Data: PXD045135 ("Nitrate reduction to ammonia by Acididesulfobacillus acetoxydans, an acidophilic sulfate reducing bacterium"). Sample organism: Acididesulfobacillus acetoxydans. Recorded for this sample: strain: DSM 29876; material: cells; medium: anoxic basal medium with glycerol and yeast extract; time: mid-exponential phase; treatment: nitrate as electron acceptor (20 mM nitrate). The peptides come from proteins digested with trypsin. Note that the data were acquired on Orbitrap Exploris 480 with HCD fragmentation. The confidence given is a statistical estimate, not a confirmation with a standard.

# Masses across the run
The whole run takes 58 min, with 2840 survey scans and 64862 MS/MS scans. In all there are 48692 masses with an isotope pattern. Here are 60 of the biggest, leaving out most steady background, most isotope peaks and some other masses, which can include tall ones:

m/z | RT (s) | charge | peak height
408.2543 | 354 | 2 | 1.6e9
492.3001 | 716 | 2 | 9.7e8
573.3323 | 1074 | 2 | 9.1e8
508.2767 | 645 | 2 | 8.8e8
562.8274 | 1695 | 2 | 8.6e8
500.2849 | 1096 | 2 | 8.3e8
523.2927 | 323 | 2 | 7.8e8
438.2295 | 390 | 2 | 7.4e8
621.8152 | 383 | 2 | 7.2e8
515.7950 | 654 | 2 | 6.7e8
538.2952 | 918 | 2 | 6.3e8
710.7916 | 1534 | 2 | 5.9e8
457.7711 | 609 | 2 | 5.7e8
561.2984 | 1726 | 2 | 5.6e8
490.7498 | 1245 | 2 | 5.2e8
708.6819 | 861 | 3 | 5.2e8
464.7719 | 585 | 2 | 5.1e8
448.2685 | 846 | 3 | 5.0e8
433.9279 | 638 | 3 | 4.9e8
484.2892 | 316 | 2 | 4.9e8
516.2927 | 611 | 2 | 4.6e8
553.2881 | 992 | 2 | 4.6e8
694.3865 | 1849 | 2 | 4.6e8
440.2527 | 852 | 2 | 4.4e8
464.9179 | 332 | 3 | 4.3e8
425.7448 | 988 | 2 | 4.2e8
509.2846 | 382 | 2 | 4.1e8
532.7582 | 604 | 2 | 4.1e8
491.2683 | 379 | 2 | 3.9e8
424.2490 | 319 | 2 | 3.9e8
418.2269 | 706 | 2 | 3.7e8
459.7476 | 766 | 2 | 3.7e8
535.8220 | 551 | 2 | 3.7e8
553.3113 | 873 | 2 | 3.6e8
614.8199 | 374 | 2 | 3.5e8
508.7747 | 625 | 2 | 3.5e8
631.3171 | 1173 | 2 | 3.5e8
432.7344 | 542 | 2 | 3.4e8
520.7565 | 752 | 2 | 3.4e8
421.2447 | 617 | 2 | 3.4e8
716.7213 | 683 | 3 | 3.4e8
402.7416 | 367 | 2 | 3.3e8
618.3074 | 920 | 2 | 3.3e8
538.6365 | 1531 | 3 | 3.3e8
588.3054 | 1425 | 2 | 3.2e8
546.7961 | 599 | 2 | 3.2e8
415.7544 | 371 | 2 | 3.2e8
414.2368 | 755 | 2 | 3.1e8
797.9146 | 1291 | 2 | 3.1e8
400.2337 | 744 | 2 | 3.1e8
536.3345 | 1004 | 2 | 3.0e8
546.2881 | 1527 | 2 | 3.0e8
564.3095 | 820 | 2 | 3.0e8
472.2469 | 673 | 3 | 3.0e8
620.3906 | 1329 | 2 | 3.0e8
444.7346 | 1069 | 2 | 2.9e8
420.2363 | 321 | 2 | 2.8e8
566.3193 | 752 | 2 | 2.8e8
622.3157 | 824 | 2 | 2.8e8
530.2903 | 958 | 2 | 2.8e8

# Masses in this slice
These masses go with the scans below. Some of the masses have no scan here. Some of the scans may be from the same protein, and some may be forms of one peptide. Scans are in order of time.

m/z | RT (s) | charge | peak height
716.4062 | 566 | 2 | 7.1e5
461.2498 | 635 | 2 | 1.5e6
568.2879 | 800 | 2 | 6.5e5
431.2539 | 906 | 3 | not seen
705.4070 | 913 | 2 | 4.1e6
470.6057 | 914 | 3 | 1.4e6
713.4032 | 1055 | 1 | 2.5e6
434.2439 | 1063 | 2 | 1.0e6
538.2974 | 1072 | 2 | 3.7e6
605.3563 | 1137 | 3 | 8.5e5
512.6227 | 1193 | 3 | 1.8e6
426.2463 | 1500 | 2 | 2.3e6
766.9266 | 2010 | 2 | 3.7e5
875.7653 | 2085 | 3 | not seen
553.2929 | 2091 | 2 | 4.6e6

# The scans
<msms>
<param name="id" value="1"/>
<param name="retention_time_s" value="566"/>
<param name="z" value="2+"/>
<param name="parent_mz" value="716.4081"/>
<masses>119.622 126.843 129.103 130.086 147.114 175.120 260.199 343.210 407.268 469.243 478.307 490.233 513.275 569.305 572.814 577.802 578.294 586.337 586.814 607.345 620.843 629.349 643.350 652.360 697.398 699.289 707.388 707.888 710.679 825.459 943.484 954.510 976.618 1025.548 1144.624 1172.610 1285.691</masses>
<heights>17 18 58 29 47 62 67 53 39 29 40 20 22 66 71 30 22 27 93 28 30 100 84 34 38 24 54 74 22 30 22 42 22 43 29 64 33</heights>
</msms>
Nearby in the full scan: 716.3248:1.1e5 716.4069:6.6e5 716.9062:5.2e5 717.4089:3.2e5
Match: RVSPEKQEAFIK
ID confidence: 99%
Fragment matches: 129.10 (y1-H2O), 130.09 (y1-NH3), 147.11 (y1), 260.20 (y2), 343.21 (b3), 407.27 (y3), 469.24 (b8-NH3 2+), 478.31 (y4), 513.28 (b9 2+), 569.31 (b5), 577.80 (b10-H2O 2+), 578.29 (b10-NH3 2+), 586.81 (b10 2+), 607.35 (y5), 629.35 (y11-H2O 2+), 643.35 (b11 2+), 697.40 (b6), 707.39 (parent-H2O 2+), 707.89 (parent-NH3 2+), 825.46 (b7), 954.51 (b8), 1025.55 (b9), 1172.61 (b10), 1285.69 (b11)

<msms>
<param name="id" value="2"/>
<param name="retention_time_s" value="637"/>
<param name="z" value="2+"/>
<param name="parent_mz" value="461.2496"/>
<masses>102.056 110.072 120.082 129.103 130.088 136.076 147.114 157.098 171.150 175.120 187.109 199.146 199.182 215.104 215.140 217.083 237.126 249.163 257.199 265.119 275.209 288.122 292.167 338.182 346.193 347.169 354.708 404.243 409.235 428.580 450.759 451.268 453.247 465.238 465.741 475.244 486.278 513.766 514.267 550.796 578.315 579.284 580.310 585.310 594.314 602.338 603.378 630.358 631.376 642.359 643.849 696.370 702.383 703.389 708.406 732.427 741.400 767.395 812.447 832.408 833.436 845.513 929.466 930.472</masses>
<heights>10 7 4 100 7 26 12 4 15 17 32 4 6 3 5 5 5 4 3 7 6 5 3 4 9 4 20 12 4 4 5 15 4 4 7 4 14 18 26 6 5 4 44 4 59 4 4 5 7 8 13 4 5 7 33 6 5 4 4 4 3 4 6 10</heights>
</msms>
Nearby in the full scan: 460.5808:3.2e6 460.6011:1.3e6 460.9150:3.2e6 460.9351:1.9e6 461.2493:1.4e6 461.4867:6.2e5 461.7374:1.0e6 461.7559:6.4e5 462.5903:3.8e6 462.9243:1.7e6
Match: unassigned

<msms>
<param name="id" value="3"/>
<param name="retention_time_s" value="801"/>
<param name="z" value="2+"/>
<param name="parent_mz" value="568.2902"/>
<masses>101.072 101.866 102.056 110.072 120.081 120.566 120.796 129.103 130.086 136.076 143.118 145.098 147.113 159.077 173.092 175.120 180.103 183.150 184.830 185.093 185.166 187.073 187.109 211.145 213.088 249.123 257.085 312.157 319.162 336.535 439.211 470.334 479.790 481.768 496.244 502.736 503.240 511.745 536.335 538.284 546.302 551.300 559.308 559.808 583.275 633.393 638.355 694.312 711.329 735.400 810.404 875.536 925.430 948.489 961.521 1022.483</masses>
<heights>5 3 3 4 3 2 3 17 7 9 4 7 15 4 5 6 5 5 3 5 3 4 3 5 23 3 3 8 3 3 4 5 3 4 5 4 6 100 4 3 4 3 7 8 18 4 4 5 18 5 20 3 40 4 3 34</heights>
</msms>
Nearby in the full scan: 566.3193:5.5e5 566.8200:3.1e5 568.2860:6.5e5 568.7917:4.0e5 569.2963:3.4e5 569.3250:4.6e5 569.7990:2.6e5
Match: IPDVQSGYEK
ID confidence: 99%
Fragment matches: 101.07 (Imm-Q), 102.06 (Imm-E), 129.10 (y1-H2O), 130.09 (y1-NH3), 136.08 (Imm-Y), 147.11 (y1), 183.15 (a2), 185.09 (internal-PD-CO), 211.15 (b2), 213.09 (internal-PD), 312.16 (internal-PDV), 496.24 (y4), 502.74 (y9-H2O 2+), 511.75 (y9 2+), 583.28 (y5), 694.31 (y6-NH3), 711.33 (y6), 810.40 (y7), 925.43 (y8), 1022.48 (y9)

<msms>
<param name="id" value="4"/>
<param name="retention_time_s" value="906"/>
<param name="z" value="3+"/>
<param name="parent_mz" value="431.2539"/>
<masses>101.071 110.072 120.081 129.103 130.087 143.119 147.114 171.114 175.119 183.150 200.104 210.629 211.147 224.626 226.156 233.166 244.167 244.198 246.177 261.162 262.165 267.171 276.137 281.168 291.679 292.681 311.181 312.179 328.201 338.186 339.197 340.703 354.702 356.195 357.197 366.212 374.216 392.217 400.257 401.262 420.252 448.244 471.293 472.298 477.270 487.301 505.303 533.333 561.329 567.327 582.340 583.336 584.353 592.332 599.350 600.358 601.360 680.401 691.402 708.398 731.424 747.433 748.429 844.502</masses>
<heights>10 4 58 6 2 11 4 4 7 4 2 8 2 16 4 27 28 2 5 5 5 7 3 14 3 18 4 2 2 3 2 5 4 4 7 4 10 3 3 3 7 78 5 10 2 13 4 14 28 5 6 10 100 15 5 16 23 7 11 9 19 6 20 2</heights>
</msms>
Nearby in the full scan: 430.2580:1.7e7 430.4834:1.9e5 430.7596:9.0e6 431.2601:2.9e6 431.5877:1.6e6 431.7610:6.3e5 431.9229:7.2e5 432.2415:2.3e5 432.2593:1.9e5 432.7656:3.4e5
Match: RPGHIFPLQAR
ID confidence: 99%
Fragment matches: 101.07 (Imm-Q), 110.07 (Imm-H), 120.08 (Imm-F), 175.12 (y1), 200.10 (internal-QA), 224.63 (b4 2+), 233.17 (internal-IF-CO), 261.16 (internal-IF), 281.17 (b5 2+), 292.68 (y5 2+), 311.18 (b3), 354.70 (b6 2+), 366.21 (y6 2+), 374.22 (y3), 420.25 (a4), 448.24 (b4), 487.30 (y4), 533.33 (a5), 561.33 (b5), 567.33 (y5-NH3), 584.35 (y5), 680.40 (a6), 708.40 (b6), 731.42 (y6), 844.50 (y7)

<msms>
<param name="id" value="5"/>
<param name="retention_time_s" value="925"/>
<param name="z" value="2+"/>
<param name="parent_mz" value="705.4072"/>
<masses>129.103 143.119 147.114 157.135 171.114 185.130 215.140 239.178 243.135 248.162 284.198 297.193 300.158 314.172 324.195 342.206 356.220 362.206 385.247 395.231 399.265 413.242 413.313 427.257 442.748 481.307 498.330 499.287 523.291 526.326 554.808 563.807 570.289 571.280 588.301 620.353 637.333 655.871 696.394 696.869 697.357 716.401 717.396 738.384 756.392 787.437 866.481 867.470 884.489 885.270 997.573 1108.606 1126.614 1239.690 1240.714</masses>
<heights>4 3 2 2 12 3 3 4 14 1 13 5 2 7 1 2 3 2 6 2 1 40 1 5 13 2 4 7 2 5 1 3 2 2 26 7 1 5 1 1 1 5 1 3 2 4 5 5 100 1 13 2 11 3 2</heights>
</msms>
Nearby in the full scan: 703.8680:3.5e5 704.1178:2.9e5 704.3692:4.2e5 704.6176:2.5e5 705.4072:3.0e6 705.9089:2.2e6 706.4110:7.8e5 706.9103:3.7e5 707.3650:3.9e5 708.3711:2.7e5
Match: VAIEIPAKPENTK
ID confidence: 99%
Fragment matches: 129.10 (y1-H2O), 143.12 (a2), 147.11 (y1), 157.14 (internal-AI-CO), 171.11 (b2), 185.13 (internal-AI), 215.14 (internal-IE-CO), 243.14 (internal-IE), 248.16 (y2), 284.20 (b3), 297.19 (internal-PAK), 314.17 (internal-AIE), 356.22 (internal-IEI), 362.21 (y3), 385.25 (a4), 395.23 (b4-H2O), 413.24 (b4), 427.26 (internal-AIEI), 442.75 (y8 2+), 498.33 (a5), 499.29 (y9 2+), 523.29 (internal-PAKPE), 526.33 (b5), 554.81 (y10-H2O 2+), 563.81 (y10 2+), 570.29 (y5-H2O), 571.28 (y5-NH3), 588.30 (y5), 620.35 (y11 2+), 637.33 (internal-PAKPEN), 655.87 (y12 2+), 696.39 (parent-H2O 2+), 716.40 (y6), 787.44 (y7), 866.48 (y8-H2O), 867.47 (y8-NH3), 884.49 (y8), 997.57 (y9), 1108.61 (y10-H2O), 1126.61 (y10), 1239.69 (y11)

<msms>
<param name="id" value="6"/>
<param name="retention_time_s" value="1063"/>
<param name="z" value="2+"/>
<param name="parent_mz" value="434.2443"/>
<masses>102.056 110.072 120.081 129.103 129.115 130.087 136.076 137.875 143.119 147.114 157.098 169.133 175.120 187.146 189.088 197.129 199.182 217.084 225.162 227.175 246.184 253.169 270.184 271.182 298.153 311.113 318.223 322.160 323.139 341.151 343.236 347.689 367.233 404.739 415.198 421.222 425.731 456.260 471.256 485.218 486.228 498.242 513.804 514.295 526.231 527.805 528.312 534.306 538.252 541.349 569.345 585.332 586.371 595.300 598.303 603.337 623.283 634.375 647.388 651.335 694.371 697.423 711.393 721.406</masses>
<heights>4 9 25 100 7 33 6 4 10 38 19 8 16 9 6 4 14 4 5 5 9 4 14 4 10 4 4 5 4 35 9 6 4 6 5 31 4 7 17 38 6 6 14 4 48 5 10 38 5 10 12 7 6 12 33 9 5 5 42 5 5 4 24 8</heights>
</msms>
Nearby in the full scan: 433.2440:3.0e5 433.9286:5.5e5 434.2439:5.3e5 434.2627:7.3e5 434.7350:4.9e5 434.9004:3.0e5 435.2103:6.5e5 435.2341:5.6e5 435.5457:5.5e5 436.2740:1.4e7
Match: GVLLYM(ox)R
ID confidence: 99%
Fragment matches: 129.10 (a2), 129.12 (Imm-R), 136.08 (Imm-Y), 157.10 (b2), 175.12 (y1), 270.18 (b3), 322.16 (y2), 347.69 (y5-NH3 2+), 421.22 (y3-CH4SO), 425.73 (parent-NH3 2+), 485.22 (y3), 528.31 (b5-H2O), 534.31 (y4-CH4SO), 598.30 (y4), 647.39 (y5-CH4SO), 694.37 (y5-NH3), 711.39 (y5)

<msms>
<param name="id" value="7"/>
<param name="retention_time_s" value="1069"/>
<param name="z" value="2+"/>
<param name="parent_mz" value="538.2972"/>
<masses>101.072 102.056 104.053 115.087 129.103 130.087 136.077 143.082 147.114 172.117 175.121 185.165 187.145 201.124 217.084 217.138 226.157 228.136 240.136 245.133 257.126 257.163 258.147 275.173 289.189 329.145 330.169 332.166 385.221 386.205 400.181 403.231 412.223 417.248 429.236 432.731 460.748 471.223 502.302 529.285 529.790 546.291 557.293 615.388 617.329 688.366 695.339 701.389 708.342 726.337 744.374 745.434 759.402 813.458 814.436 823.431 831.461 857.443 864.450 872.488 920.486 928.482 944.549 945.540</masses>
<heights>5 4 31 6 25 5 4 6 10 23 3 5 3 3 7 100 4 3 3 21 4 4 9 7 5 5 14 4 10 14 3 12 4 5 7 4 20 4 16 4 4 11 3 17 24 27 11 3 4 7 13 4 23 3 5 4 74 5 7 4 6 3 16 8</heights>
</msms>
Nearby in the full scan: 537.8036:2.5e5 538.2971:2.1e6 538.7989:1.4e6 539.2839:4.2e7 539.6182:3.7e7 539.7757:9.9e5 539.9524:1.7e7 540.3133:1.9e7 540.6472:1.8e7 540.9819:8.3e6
Match: MLSELVQQK
ID confidence: 99%
Fragment matches: 101.07 (Imm-Q), 102.06 (Imm-E), 104.05 (Imm-M), 129.10 (y1-H2O), 130.09 (y1-NH3), 147.11 (y1), 201.12 (internal-LS), 217.08 (internal-SE), 217.14 (a2), 228.14 (internal-VQ), 245.13 (b2), 257.13 (internal-QQ), 257.16 (y2-H2O), 258.15 (y2-NH3), 275.17 (y2), 330.17 (internal-LSE), 332.17 (b3), 385.22 (y3-H2O), 386.21 (y3-NH3), 403.23 (y3), 429.24 (internal-SELV), 502.30 (y4), 529.79 (parent-NH3 2+), 615.39 (y5), 813.46 (y7-H2O), 814.44 (y7-NH3), 831.46 (y7), 944.55 (y8)
Probable co-eluting peptide: EKAQESALAAAEQAAK (3+, m/z 539.28): 289.19 (y3), 417.25 (y4), 546.29 (y5), 617.33 (y6), 688.37 (y7), 759.40 (y8), 857.44 (b8), 872.49 (y9), 928.48 (b9)

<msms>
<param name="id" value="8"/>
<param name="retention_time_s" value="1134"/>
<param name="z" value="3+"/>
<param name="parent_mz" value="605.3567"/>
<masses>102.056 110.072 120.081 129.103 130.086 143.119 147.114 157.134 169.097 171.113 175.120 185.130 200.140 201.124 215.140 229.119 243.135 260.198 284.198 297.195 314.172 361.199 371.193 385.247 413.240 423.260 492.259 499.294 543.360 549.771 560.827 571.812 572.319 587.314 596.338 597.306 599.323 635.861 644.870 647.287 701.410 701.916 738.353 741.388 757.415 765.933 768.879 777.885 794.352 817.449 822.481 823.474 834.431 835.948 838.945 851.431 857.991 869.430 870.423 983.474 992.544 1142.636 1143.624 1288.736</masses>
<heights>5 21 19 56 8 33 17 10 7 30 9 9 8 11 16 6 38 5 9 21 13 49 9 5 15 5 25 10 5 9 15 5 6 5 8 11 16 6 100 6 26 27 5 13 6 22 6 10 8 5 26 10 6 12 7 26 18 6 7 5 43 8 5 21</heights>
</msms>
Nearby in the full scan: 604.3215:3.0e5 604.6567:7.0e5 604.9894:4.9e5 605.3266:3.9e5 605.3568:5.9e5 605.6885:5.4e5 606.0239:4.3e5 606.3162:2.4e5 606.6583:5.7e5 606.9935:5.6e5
Compared with scan 5, the neutral mass is about 404.25 Da heavier. Recurring here: that scan's b2, b3, b4 and y1. Shifted by that mass, divided by the ion's charge: scan 5's y5 to 992.54 (y8 here), y8 to 1288.74 (y11 here), y8 2+ to 644.87 (y11 2+ here), y9 2+ to 701.41 (y12 2+ here), y10 2+ to 765.93 (y13 2+ here).
Match: VAIEIPAKPENTKYLK
ID confidence: 99%
Fragment matches: 102.06 (Imm-E), 129.10 (y1-H2O), 130.09 (y1-NH3), 143.12 (a2), 147.11 (y1), 157.13 (internal-AI-CO), 169.10 (internal-PA), 171.11 (b2), 185.13 (internal-AI), 200.14 (internal-AK), 215.14 (internal-IE-CO), 243.14 (internal-IE), 260.20 (y2), 284.20 (b3), 297.20 (internal-PAK), 314.17 (internal-AIE), 385.25 (a4), 413.24 (b4), 423.26 (y3), 560.83 (y9 2+), 596.34 (y10 2+), 635.86 (y11-H2O 2+), 644.87 (y11 2+), 701.41 (y12 2+), 701.92 (y12 2+ iso1), 757.42 (y13-NH3 2+), 765.93 (y13 2+), 822.48 (y14 2+), 857.99 (y15 2+), 992.54 (y8), 1288.74 (y11)

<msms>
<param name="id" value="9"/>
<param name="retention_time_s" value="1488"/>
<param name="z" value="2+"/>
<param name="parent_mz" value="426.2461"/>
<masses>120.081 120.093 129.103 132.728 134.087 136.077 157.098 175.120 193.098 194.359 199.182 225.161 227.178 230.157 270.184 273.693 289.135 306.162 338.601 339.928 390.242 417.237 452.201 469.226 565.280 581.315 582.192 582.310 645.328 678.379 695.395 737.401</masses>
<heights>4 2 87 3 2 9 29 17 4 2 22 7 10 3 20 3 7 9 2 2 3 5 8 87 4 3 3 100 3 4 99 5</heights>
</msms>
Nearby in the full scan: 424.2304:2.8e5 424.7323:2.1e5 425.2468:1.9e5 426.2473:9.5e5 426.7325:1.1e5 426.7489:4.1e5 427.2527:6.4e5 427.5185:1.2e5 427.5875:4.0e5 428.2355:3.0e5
Relative to scan 6, the neutral mass is about 16.00 Da lighter. Shared peaks include scan 6's b2, b3 and y1. Shifted by that mass: scan 6's y2 to 306.16, y3 to 469.23, y4 to 582.31, y5 to 695.40.
Match: GVLLYMR
ID confidence: 99%
Fragment matches: 129.10 (a2), 136.08 (Imm-Y), 157.10 (b2), 175.12 (y1), 199.18 (internal-LL-CO), 227.18 (internal-LL), 270.18 (b3), 289.14 (y2-NH3), 306.16 (y2), 390.24 (internal-LLY), 417.24 (parent-H2O 2+), 452.20 (y3-NH3), 469.23 (y3), 565.28 (y4-NH3), 582.31 (y4), 695.40 (y5)

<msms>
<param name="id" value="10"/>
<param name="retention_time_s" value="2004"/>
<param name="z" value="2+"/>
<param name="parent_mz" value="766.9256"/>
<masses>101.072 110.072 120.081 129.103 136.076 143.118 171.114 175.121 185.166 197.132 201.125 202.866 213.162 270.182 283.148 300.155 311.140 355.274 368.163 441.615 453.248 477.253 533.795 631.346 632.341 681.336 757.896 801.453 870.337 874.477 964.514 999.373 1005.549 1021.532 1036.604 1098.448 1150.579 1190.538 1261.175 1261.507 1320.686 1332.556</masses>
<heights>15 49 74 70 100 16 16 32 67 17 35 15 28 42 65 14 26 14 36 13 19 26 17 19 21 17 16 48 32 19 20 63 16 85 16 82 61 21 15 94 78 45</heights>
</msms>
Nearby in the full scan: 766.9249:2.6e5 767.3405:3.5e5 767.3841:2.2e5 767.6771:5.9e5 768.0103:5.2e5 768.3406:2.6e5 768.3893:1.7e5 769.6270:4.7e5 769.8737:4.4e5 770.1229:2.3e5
Match: IVGLEGYGLEVVER
ID confidence: 99%
Fragment matches: 136.08 (Imm-Y), 175.12 (y1), 185.17 (a2), 213.16 (b2), 270.18 (b3), 631.35 (y5), 632.34 (y11 2+), 801.45 (y7), 964.51 (y8), 1021.53 (y9), 1150.58 (y10), 1320.69 (y12)

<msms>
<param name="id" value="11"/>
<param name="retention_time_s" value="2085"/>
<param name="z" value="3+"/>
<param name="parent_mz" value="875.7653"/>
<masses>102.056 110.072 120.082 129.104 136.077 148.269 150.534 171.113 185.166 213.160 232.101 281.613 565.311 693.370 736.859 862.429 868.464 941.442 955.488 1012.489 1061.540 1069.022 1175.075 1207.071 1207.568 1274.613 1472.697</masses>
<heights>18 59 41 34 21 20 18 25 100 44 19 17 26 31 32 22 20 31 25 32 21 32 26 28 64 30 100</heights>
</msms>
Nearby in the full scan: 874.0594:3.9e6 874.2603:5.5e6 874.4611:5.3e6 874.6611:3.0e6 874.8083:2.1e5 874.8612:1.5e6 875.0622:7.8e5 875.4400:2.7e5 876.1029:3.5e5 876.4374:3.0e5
Match: LVEM(ox)VESVHLPTDFGDFQAVGYR
ID confidence: 90%
Fragment matches: 102.06 (Imm-E), 110.07 (Imm-H), 120.08 (Imm-F), 136.08 (Imm-Y), 171.11 (internal-AV), 185.17 (a2), 213.16 (b2), 565.31 (y5), 693.37 (y6), 1012.49 (y9), 1069.02 (y19 2+), 1207.07 (y21 2+), 1207.57 (y21 2+ iso1), 1472.70 (y13)

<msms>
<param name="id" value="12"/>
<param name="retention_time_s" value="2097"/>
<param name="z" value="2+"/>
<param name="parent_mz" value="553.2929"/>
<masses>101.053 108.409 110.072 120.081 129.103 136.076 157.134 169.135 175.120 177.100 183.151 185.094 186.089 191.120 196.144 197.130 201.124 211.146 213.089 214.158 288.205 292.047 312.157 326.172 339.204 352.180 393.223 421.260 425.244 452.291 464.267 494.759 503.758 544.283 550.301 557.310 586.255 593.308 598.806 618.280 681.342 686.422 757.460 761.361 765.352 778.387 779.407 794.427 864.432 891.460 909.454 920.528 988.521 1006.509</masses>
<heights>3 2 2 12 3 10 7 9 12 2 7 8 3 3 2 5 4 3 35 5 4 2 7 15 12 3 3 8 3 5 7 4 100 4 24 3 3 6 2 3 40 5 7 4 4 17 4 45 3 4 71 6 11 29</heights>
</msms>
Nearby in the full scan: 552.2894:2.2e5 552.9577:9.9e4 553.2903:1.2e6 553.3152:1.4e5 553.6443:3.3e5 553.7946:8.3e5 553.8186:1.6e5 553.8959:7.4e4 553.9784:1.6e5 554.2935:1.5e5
Match: VPDLMEFVR
ID confidence: 99%
Fragment matches: 120.08 (Imm-F), 169.14 (a2), 175.12 (y1), 185.09 (internal-PD-CO), 197.13 (b2), 213.09 (internal-PD), 312.16 (b3), 326.17 (internal-PDL), 421.26 (y3), 425.24 (b4), 503.76 (y8 2+), 544.28 (parent-H2O 2+), 550.30 (y4), 586.26 (internal-PDLME), 681.34 (y5), 794.43 (y6), 909.45 (y7), 1006.51 (y8)

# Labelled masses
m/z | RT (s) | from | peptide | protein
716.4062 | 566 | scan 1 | RVSPEKQEAFIK | Uncharacterized protein (A0A8S0WEH3)
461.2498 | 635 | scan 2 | unassigned | -
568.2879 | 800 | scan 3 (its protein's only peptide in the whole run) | IPDVQSGYEK | Methyltransferase (A0A8S0Y2N6) (rests on one peptide)
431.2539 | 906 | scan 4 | RPGHIFPLQAR | ribBA
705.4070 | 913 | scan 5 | VAIEIPAKPENTK | ribBA
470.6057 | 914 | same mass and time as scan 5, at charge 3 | VAIEIPAKPENTK | ribBA
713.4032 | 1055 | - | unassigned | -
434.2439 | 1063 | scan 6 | GVLLYM(ox)R | ribBA
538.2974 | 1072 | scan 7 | MLSELVQQK | Uncharacterized protein (A0A8S0WEH3)
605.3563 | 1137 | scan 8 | VAIEIPAKPENTKYLK | ribBA
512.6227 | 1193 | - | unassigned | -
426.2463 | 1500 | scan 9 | GVLLYMR | ribBA
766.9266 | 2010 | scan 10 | IVGLEGYGLEVVER | ribBA
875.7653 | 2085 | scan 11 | LVEM(ox)VESVHLPTDFGDFQAVGYR | ribBA
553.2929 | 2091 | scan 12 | VPDLMEFVR | ribBA

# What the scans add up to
- Scans 1 and 7: 2 peptides of Uncharacterized protein (DEACI_0772, A0A8S0WEH3). These scans cover residues 47-67 of its 81 residues.
- Scans 4, 5, 6, 8, 9, 10, 11 and 12: 7 peptides of Riboflavin biosynthesis protein RibBA (ribBA, A0A8S0WGE8). These scans cover residues 122-132, 174-182, 204-226, 286-292 and 357-386 of its 400 residues.